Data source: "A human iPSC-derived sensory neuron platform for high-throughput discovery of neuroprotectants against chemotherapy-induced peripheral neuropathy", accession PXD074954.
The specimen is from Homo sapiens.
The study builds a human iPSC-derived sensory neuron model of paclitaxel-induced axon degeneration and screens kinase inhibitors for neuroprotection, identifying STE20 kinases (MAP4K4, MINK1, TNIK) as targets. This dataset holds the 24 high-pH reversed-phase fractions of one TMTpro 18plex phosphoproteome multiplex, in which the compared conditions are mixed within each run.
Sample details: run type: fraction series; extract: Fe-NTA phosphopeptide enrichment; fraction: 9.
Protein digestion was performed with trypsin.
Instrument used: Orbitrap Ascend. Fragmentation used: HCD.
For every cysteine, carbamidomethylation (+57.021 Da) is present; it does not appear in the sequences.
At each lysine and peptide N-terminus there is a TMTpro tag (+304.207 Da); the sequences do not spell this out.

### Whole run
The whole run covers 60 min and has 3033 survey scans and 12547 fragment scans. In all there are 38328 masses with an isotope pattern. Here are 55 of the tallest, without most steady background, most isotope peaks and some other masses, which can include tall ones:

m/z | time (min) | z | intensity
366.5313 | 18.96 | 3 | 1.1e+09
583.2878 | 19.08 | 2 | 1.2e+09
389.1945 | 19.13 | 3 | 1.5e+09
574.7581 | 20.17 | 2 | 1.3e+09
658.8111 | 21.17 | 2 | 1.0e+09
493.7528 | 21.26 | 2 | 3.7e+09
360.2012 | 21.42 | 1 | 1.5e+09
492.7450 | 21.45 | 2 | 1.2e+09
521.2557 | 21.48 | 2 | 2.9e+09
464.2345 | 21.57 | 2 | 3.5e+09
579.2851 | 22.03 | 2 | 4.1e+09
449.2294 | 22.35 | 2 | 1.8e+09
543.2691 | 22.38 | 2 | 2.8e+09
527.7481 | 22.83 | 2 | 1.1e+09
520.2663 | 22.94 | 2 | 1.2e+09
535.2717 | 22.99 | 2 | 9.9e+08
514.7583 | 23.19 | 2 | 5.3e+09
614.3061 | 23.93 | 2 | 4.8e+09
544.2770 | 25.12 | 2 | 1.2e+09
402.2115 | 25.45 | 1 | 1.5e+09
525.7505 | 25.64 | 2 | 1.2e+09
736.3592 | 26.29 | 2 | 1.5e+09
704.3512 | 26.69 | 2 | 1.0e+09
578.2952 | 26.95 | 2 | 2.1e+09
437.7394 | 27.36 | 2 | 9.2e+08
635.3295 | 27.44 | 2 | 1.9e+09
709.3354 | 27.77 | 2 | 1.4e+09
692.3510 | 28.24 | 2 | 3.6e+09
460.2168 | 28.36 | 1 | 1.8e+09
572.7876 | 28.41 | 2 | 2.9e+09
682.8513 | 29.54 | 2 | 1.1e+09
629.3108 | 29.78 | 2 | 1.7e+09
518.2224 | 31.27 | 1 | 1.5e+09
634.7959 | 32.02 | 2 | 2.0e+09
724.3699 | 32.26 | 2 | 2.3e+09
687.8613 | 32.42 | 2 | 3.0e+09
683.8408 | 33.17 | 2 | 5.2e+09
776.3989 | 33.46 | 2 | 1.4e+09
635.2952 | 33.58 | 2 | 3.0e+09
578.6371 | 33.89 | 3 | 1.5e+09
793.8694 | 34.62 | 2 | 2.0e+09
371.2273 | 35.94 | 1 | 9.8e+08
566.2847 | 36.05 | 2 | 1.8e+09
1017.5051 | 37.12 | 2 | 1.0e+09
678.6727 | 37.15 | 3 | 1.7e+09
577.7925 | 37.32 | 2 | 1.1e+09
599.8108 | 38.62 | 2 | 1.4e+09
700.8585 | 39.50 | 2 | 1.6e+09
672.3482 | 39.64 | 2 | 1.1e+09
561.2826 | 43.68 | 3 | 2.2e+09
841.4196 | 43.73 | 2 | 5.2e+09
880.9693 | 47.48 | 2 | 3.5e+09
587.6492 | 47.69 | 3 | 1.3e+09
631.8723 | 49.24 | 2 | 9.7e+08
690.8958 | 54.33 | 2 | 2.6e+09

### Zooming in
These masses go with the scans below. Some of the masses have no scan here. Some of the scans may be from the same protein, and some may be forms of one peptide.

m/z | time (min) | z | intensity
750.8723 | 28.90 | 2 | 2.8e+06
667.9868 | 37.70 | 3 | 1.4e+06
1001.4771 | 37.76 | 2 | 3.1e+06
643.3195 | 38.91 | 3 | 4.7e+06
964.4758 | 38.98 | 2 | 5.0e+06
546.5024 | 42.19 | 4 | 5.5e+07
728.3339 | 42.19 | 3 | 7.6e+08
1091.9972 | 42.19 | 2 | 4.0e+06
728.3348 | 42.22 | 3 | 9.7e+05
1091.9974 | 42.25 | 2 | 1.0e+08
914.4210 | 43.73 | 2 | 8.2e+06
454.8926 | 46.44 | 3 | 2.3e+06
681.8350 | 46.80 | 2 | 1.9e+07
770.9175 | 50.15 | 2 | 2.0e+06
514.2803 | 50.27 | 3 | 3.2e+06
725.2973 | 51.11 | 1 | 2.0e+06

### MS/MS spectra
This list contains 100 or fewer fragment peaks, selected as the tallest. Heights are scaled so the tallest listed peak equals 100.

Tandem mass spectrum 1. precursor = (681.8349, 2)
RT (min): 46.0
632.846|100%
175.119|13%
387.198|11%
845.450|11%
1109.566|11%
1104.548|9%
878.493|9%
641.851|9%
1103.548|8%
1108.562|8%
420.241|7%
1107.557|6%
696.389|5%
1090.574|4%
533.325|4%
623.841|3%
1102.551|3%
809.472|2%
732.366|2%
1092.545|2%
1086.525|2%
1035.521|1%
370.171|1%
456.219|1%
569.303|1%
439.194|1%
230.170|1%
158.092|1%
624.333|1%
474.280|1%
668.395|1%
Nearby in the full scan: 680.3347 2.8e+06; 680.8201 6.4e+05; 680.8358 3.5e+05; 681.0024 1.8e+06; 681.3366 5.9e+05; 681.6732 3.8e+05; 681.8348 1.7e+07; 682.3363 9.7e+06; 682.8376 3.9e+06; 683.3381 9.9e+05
Peak annotations: y1 +R (175.119) | y3 +PD (387.198) | b1 +D (420.241) | b2 +I (533.325) | b3 +Y (696.389) | b4 +L (809.472) | y1-NH3 (158.092) | y3-NH3 (370.171) | y4-H3PO4 (456.219) | y5-H3PO4 (569.303) | y6-H3PO4 (732.366) | y7-H3PO4 (845.450) | b5-H3PO4 (878.493) | b7-H3PO4 (1090.574) | a3 (668.395) | parent-H3PO4 2+ (632.846)
Candidate peptides:
- DIYLS[+79.9663]PDR, probability 99%

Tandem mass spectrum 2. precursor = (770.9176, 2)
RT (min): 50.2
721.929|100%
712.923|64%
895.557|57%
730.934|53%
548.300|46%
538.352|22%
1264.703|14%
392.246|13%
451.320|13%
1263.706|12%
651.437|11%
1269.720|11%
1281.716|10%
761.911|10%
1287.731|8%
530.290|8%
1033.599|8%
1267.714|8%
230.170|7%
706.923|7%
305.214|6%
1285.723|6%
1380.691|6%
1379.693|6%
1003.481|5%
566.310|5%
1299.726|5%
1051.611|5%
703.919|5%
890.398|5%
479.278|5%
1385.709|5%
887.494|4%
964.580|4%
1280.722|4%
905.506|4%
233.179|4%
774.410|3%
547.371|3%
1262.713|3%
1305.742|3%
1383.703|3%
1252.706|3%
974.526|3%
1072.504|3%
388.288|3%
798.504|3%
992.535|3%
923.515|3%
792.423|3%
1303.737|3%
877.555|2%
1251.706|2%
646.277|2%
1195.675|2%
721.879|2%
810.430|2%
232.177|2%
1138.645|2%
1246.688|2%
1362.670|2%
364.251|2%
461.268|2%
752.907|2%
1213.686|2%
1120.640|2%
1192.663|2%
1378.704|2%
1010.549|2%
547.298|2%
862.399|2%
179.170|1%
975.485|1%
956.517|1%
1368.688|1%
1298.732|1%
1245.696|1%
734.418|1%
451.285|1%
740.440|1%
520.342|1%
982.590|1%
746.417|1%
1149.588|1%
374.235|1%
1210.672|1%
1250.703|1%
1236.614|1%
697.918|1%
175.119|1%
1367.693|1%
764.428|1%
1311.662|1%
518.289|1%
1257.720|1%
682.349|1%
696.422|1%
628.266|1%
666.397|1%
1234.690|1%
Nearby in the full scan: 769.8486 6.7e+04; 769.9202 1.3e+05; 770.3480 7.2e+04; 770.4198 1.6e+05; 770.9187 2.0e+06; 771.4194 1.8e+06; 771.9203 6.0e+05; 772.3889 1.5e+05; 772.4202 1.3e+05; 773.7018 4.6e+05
Peak annotations: y1 +K (451.320) | y2 +S (538.352) | y3 +L (651.437) | y4 +F (798.504) | y5 +P (895.557) | y7 +SS[+79.9663] (1149.588) | b1 +S (392.246) | b2 +S (479.278) | b3 +S[+79.9663] (646.277) | b5 +PF (890.398) | b6 +L (1003.481) | y2-H2O (520.342) | y5-H2O (877.555) | y6-H3PO4 (964.580) | y7-H3PO4 (1051.611) | b2-H2O (461.268) | b3-H3PO4 (548.300) | b3-H2O (628.266) | b5-H3PO4 (792.423) | b6-H3PO4 (905.506) | b7-H3PO4 (992.535) | b7-H2O (1072.504) | a1 (364.251) | a2 (451.285) | a5 (862.399) | a6 (975.485) | parent-H3PO4 2+ (721.929) | parent-H2O 2+ (761.911) | cleaved tag (305.214)
Candidate peptides:
- SSS[+79.9663]PFLSK, probability 95%

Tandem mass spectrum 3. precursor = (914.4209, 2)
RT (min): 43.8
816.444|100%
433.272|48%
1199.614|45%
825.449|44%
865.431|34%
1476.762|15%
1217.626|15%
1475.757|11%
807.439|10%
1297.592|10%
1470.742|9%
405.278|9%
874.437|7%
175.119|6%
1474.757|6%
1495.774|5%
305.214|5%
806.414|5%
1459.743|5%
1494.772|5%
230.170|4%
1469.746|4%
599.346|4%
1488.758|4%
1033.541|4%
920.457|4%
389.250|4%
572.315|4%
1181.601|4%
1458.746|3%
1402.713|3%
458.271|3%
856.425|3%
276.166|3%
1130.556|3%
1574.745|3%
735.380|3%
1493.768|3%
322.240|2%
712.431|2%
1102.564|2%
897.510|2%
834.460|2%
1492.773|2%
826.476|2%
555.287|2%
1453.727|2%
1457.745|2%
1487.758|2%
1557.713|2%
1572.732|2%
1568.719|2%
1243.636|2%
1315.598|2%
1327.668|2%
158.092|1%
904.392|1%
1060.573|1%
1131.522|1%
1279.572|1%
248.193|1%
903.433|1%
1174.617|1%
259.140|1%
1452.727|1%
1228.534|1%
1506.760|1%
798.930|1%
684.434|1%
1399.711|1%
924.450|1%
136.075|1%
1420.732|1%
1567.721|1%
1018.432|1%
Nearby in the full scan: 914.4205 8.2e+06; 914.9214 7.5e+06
Peak annotations: y1 +R (175.119) | y2 +T (276.166) | y3 +L (389.250) | y7 (904.392) | y8 +N (1018.432) | y9 +L (1131.522) | b1 +Q (433.272) | b5 (924.450) | y1-NH3 (158.092) | y2-NH3 (259.140) | y4-H3PO4 (458.271) | y5-H3PO4 (572.315) | y6-H3PO4 (735.380) | y7-H3PO4 (806.414) | y8-H3PO4 (920.457) | y9-H3PO4 (1033.541) | y11-H3PO4 (1297.592) | b3-H3PO4 (599.346) | b4-H3PO4 (712.431) | b5-H3PO4 (826.476) | b6-H3PO4 (897.510) | b7-H3PO4 (1060.573) | b8-H3PO4 (1174.617) | a1 (405.278) | parent-H3PO4 2+ (865.431) | immonium Y (136.075) | cleaved tag (305.214)
Candidate peptides:
- QPS[+79.9663]LNAYNS[+79.9663]LTR, probability 99%

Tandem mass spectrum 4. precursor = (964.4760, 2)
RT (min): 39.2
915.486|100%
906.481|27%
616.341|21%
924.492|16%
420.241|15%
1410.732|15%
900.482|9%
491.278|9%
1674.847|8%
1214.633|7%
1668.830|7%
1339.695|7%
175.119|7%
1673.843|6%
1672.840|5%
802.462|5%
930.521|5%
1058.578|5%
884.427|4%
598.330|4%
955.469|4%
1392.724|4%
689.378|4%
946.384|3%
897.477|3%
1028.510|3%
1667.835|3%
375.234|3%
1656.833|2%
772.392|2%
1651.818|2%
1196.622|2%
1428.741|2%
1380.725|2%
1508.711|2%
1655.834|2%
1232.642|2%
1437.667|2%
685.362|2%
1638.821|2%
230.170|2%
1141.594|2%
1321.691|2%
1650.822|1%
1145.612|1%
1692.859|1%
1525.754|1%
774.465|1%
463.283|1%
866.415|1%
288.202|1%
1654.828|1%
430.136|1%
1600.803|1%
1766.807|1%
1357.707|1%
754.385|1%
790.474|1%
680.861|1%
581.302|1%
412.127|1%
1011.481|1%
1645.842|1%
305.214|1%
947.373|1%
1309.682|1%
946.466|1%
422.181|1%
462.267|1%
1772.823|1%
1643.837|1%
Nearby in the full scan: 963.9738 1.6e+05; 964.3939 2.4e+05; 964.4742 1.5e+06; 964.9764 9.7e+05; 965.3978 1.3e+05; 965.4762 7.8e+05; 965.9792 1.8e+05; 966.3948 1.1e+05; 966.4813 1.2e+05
Peak annotations: y1 +R (175.119) | y2 +L (288.202) | y3 +S (375.234) | y4 +S (462.267) | y6 +PG (616.341) | y13 (1437.667) | y14 +A (1508.711) | b1 +D (420.241) | b2 +A (491.278) | b4 +PT (689.378) | b5 +I (802.462) | b6 +Q (930.521) | b7 +Q (1058.578) | b8 +S (1145.612) | y6-H2O (598.330) | y7-H3PO4 (685.362) | y8-H3PO4 (772.392) | y10-H3PO4 (1028.510) | y11-H3PO4 (1141.594) | y13-H3PO4 (1339.695) | y14-H3PO4 (1410.732) | b9-H3PO4 (1214.633) | a2 (463.283) | a5 (774.465) | parent-H3PO4 2+ (915.486) | parent-H2O 2+ (955.469) | cleaved tag (305.214)
Candidate peptides:
- DAPTIQQSS[+79.9663]PGSSLR, probability 99%

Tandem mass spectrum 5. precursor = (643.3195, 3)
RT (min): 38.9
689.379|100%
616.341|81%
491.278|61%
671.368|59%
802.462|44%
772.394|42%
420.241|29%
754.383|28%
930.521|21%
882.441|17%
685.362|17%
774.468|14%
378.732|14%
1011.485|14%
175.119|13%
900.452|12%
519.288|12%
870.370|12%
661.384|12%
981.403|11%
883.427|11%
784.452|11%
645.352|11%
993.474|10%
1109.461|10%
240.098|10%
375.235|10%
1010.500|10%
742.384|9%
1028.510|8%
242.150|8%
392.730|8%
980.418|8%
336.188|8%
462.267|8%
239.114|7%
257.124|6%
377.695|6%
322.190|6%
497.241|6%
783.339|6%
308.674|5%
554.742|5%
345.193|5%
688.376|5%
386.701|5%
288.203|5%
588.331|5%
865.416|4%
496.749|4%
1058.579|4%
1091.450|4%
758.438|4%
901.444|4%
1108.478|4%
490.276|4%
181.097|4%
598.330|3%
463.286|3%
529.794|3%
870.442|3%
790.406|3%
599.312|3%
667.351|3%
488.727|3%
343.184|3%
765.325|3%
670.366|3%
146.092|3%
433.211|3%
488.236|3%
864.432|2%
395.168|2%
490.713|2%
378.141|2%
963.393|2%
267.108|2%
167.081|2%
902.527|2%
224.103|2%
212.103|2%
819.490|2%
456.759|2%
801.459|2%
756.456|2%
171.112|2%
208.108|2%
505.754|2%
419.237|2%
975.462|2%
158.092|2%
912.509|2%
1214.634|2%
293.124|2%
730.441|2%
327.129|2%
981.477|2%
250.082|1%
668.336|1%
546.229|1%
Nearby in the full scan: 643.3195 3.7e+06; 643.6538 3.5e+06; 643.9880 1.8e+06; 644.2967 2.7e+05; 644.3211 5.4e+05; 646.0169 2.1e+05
Same neutral mass as scan 4, at another charge and at about the same time. Recurring here: that scan's b5, b6, b7, y1, y2, y3, y4 and y6.
Peak annotations: y1 +R (175.119) | y2 +L (288.203) | y3 +S (375.235) | y4 +S (462.267) | y5 +G (519.288) | y6 +P (616.341) | y6 2+ (308.674) | y7 +S[+79.9663] (783.339) | y8 +S (870.370) | b1 +D (420.241) | b2 +A (491.278) | b3 +P (588.331) | b4 +T (689.379) | b5 +I (802.462) | b6 +Q (930.521) | b7 +Q (1058.579) | y1-NH3 (158.092) | y6-H2O (598.330) | y6-NH3 (599.312) | y7-H3PO4 (685.362) | y7-H2O (765.325) | y7-H3PO4 2+ (343.184) | y8-H3PO4 (772.394) | y8-H3PO4 2+ (386.701) | y9-H3PO4 (900.452) | y9-H2O (980.418) | y9-NH3 (981.403) | y9-H2O 2+ (490.713) | y10-H3PO4 (1028.510) | y10-H2O (1108.478) | y10-NH3 (1109.461) | y10-H2O 2+ (554.742) | b4-H2O (671.368) | b5-H2O (784.452) | b6-H2O (912.509) | b9-H3PO4 (1214.634) | a2 (463.286) | a4 (661.384) | a5 (774.468) | a6 (902.527) | internal IQ (242.150) | internal QQ (257.124)
Candidate peptides:
- DAPTIQQSS[+79.9663]PGSSLR, probability 99%

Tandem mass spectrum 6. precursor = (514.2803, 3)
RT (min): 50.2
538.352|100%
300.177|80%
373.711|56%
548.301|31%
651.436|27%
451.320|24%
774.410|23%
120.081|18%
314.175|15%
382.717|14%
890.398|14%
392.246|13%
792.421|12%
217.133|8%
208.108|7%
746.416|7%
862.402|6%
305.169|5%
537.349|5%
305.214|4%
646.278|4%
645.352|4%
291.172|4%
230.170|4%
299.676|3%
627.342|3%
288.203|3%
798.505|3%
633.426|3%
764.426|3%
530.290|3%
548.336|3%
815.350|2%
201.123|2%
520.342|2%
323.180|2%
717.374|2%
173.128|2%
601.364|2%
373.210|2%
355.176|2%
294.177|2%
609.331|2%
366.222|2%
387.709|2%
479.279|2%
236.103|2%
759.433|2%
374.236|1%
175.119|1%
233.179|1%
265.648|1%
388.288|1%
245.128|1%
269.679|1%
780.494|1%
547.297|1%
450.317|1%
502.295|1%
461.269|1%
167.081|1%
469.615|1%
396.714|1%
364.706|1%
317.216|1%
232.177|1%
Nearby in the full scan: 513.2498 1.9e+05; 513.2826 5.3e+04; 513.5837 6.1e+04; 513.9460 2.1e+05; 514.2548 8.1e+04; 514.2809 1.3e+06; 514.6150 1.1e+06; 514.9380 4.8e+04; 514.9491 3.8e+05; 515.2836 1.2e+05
The same neutral mass as scan 2, in a different charge state and at about the same time. Shared peaks include that scan's b1, b2, b3, b5, y1, y2, y3 and y4.
Peak annotations: y1 +K (451.320) | y2 +S (538.352) | y2 2+ (269.679) | y3 +L (651.436) | y4 +F (798.505) | b1 +S (392.246) | b2 +S (479.279) | b3 +S[+79.9663] (646.278) | b5 +PF (890.398) | y2-H2O (520.342) | y3-H2O (633.426) | y3-H2O 2+ (317.216) | y4-H2O (780.494) | b2-H2O (461.269) | b3-H3PO4 (548.301) | b4-H3PO4 (645.352) | b5-H3PO4 (792.421) | a5 (862.402) | internal LS-CO (173.128) | internal LS (201.123) | internal PF-CO (217.133) | internal PF (245.128) | immonium F (120.081) | cleaved tag (305.214)
Candidate peptides:
- SSS[+79.9663]PFLSK, probability 98%

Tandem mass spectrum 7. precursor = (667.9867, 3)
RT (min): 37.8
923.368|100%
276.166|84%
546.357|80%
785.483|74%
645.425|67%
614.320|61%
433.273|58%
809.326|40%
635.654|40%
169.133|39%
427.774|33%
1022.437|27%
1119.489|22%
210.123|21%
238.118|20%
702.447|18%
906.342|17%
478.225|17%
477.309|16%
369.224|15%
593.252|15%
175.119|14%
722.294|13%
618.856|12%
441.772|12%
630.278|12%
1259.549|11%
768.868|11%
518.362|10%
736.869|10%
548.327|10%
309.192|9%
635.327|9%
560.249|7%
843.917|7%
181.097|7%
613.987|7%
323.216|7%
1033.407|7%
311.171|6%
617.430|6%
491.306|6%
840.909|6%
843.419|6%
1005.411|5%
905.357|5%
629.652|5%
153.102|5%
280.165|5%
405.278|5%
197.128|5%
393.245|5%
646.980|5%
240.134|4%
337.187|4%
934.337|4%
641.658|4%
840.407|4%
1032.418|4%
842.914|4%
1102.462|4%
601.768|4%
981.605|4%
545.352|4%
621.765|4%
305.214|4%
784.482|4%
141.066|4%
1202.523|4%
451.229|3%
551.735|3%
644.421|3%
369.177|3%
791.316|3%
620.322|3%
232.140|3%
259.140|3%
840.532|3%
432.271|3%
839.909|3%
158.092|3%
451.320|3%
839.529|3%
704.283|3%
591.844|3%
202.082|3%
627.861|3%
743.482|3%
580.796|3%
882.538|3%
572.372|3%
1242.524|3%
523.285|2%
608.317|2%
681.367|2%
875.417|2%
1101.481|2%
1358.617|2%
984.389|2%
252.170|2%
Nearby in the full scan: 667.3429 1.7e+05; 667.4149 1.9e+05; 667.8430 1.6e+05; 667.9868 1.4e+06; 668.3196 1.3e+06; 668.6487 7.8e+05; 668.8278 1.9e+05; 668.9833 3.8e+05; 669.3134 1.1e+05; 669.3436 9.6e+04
Peak annotations: y1 +R (175.119) | y2 +T (276.166) | y4 +SD (478.225) | y5 +D (593.252) | y6 +E (722.294) | y7 +S (809.326) | y8 +N (923.368) | y9 +V (1022.437) | y10 +P (1119.489) | y10 2+ (560.249) | b1 +Q (433.273) | b2 +I (546.357) | b3 +V (645.425) | b4 +G (702.447) | y1-NH3 (158.092) | y2-NH3 (259.140) | y6-H2O (704.283) | y7-H2O (791.316) | y8-H2O (905.357) | y8-NH3 (906.342) | y9-NH3 (1005.411) | y10-H2O (1101.481) | y10-NH3 (1102.462) | y10-NH3 2+ (551.735) | y11-H3PO4 (1202.523) | y11-H3PO4 2+ (601.768) | y12-H3PO4 (1259.549) | y12-H3PO4 2+ (630.278) | y13-H3PO4 (1358.617) | b5-H3PO4 (785.483) | b6-H3PO4 (882.538) | b7-H3PO4 (981.605) | a1 (405.278) | a2 (518.362) | a3 (617.430) | parent-H3PO4 3+ (635.327) | internal PV-CO (169.133) | internal PV (197.128) | internal NS (202.082) | internal PVN (311.171) | cleaved tag (305.214)
Candidate peptides:
- QIVGT[+79.9663]PVNSEDSDTR, probability 99%

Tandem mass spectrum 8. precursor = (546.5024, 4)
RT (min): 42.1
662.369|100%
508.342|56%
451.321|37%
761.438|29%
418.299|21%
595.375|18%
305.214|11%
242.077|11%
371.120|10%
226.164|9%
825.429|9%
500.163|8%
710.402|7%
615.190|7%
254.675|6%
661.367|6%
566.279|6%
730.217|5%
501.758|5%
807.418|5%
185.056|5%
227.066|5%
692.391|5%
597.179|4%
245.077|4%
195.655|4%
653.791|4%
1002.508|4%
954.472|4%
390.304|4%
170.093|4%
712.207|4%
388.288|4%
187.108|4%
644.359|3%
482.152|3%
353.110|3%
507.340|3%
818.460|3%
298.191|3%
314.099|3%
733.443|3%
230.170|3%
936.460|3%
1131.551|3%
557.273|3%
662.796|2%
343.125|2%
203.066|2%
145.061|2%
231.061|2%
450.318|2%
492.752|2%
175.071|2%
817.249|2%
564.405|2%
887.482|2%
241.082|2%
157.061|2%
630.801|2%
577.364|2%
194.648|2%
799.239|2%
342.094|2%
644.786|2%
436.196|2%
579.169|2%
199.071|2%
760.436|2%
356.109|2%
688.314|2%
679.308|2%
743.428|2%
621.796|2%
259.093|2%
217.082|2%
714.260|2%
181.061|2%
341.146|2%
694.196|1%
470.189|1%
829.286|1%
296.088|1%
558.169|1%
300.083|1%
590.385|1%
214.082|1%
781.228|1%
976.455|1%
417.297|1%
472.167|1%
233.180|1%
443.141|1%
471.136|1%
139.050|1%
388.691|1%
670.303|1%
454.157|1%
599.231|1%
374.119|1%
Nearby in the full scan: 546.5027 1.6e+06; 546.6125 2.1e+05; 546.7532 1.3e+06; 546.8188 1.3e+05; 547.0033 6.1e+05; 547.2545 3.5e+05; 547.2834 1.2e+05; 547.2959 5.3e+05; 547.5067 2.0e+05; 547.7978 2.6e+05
Peak annotations: y1 +K (451.321) | y1 2+ (226.164) | y2 +G (508.342) | y2 2+ (254.675) | y3 +S (595.375) | y3 2+ (298.191) | y4 +D (710.402) | y5 +D (825.429) | y6 +E (954.472) | b1 +I (418.299) | b3 +ED (662.369) | b4 +V (761.438) | b5 +G (818.460) | y3-H2O (577.364) | y4-H2O (692.391) | y5-H2O (807.418) | y6-H2O (936.460) | y10-H3PO4 2+ (662.796) | b3-H2O (644.359) | b4-H2O (743.428) | b6-H3PO4 (887.482) | b7-H3PO4 (1002.508) | b8-H3PO4 (1131.551) | a1 (390.304) | a4 (733.443) | internal SG (145.061) | internal DS-CO (175.071) | internal DS-H2O (185.056) | internal DS (203.066) | internal ED-CO (217.082) | internal ED-H2O (227.066) | internal DD (231.061) | internal EE-H2O (241.082) | internal ED (245.077) | internal EE (259.093) | internal DEE-H2O (356.109) | internal DEE (374.119) | cleaved tag (305.214)
Candidate peptides:
- IEDVGS[+79.9663]DEEDDSGK, probability 99%

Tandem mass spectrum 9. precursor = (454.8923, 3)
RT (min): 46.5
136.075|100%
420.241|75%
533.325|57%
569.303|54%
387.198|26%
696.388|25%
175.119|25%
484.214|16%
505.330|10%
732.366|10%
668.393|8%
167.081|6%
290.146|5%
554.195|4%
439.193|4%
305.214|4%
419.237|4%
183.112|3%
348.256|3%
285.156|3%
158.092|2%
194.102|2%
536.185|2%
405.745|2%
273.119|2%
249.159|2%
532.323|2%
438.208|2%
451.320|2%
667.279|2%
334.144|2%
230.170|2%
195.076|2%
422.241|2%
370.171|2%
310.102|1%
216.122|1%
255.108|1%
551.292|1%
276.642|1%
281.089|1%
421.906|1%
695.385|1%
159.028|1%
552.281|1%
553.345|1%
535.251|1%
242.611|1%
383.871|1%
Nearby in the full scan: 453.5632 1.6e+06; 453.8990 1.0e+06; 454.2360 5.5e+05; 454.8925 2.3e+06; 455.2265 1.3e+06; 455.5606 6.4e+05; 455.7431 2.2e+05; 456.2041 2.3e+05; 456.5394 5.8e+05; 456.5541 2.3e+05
The same neutral mass as scan 1, at another charge. Shared peaks include scan 1's b1, b2, b3, y1 and y3.
Peak annotations: y1 +R (175.119) | y2 +D (290.146) | y3 +P (387.198) | y3 2+ (194.102) | y4 +S[+79.9663] (554.195) | y5 +L (667.279) | y5 2+ (334.144) | b1 +D (420.241) | b2 +I (533.325) | b3 +Y (696.388) | y1-NH3 (158.092) | y2-NH3 (273.119) | y3-NH3 (370.171) | y4-H2O (536.185) | y5-H3PO4 (569.303) | y5-H3PO4 2+ (285.156) | y6-H3PO4 (732.366) | a2 (505.330) | a3 (668.393) | internal LS[+79.9663] (281.089) | immonium Y (136.075) | cleaved tag (305.214)
Candidate peptides:
- DIYLS[+79.9663]PDR, probability 99%

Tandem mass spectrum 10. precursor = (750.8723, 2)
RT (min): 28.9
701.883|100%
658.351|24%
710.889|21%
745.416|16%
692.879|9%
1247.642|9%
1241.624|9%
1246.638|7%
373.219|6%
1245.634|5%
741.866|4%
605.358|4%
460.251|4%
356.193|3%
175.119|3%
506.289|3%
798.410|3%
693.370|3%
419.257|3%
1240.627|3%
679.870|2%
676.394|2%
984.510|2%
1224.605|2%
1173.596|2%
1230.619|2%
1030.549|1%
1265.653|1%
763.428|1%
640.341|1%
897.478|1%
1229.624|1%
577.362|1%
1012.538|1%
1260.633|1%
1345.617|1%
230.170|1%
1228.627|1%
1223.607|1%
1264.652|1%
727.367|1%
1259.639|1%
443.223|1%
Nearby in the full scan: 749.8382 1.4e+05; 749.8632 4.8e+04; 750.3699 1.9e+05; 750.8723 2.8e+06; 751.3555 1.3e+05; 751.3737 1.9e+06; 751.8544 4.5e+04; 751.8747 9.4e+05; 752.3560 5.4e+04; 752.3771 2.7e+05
Peak annotations: y1 +R (175.119) | y3 +PT (373.219) | y4 +S (460.251) | y6 +PT (658.351) | b1 +N (419.257) | b2 +S (506.289) | b3 +V (605.358) | b4 +A (676.394) | y3-NH3 (356.193) | y4-NH3 (443.223) | y6-H2O (640.341) | y7-H3PO4 (727.367) | y8-H3PO4 (798.410) | y9-H3PO4 (897.478) | y10-H3PO4 (984.510) | b5-H3PO4 (745.416) | b8-H3PO4 (1030.549) | a3 (577.362) | parent-H3PO4 2+ (701.883) | parent-H2O 2+ (741.866)
Candidate peptides:
- NSVAS[+79.9663]PTSPTR, probability 98%

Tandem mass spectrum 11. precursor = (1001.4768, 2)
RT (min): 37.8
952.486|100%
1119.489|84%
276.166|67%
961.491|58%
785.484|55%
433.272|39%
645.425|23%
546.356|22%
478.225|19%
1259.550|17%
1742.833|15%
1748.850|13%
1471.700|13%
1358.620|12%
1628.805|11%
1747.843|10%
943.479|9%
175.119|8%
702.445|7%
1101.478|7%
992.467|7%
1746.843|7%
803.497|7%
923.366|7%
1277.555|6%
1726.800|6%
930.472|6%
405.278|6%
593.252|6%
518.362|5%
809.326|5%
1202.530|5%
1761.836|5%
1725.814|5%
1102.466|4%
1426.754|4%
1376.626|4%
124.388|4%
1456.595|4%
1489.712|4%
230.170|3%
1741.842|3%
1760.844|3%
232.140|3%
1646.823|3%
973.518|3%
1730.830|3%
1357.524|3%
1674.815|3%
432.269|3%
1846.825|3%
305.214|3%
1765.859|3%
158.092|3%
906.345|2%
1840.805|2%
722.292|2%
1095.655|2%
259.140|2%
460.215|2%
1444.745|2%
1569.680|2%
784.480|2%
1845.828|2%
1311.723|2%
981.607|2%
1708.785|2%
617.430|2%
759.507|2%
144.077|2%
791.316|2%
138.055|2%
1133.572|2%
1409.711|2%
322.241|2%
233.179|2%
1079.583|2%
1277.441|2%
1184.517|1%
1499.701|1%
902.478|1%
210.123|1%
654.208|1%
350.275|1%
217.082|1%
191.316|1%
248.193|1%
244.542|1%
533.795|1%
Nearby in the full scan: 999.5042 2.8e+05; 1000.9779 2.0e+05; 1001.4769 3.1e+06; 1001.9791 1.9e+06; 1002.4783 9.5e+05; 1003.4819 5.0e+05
Same neutral mass as scan 7, in a different charge state and at about the same time. Recurring here: scan 7's y1, y2, y4, y5, y6, y7, y8 and y10.
Peak annotations: y1 +R (175.119) | y2 +T (276.166) | y4 +SD (478.225) | y5 +D (593.252) | y6 +E (722.292) | y7 +S (809.326) | y8 +N (923.366) | y10 +PV (1119.489) | y12 +GT[+79.9663] (1357.524) | y13 +V (1456.595) | y14 +I (1569.680) | b1 +Q (433.272) | b2 +I (546.356) | b3 +V (645.425) | b4 +G (702.445) | b7 +T[+79.9663]PV (1079.583) | b10 +NSE (1409.711) | y1-NH3 (158.092) | y2-NH3 (259.140) | y4-H2O (460.215) | y7-H2O (791.316) | y8-NH3 (906.345) | y10-H2O (1101.478) | y10-NH3 (1102.466) | y11-H3PO4 (1202.530) | y12-H3PO4 (1259.550) | y13-H3PO4 (1358.620) | y14-H3PO4 (1471.700) | b5-H3PO4 (785.484) | b7-H3PO4 (981.607) | b8-H3PO4 (1095.655) | b10-H3PO4 (1311.723) | b11-H3PO4 (1426.754) | b13-H3PO4 (1628.805) | b13-H2O (1708.785) | a1 (405.278) | a2 (518.362) | a3 (617.430) | parent-H3PO4 2+ (952.486) | parent-H2O 2+ (992.467) | internal SE (217.082) | cleaved tag (305.214)
Candidate peptides:
- QIVGT[+79.9663]PVNSEDSDTR, probability 99%

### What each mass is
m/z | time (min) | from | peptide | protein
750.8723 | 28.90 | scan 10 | NSVAS[+79.9663]PTSPTR | CCDC120
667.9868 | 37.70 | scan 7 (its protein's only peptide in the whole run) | QIVGT[+79.9663]PVNSEDSDTR | DNTTIP2 (rests on one peptide)
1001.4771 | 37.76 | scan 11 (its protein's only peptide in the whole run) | QIVGT[+79.9663]PVNSEDSDTR | DNTTIP2 (rests on one peptide)
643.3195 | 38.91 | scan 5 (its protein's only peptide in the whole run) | DAPTIQQSS[+79.9663]PGSSLR | NEU3 (rests on one peptide)
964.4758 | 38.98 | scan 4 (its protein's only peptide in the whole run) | DAPTIQQSS[+79.9663]PGSSLR | NEU3 (rests on one peptide)
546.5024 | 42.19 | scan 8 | IEDVGS[+79.9663]DEEDDSGK | HSP90AB1 (or a close relative)
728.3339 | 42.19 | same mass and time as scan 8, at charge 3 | IEDVGS[+79.9663]DEEDDSGK | HSP90AB1 (or a close relative)
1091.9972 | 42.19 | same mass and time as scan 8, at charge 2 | IEDVGS[+79.9663]DEEDDSGK | HSP90AB1 (or a close relative)
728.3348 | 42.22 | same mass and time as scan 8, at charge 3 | IEDVGS[+79.9663]DEEDDSGK | HSP90AB1 (or a close relative)
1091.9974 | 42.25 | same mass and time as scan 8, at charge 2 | IEDVGS[+79.9663]DEEDDSGK | HSP90AB1 (or a close relative)
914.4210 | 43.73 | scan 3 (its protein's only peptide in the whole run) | QPS[+79.9663]LNAYNS[+79.9663]LTR | SEMA6A (rests on one peptide)
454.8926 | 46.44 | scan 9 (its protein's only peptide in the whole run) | DIYLS[+79.9663]PDR | ZRSR2 (rests on one peptide)
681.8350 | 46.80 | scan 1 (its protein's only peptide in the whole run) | DIYLS[+79.9663]PDR | ZRSR2 (rests on one peptide)
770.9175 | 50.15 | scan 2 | SSS[+79.9663]PFLSK | CDK12
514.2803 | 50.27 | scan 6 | SSS[+79.9663]PFLSK | CDK12
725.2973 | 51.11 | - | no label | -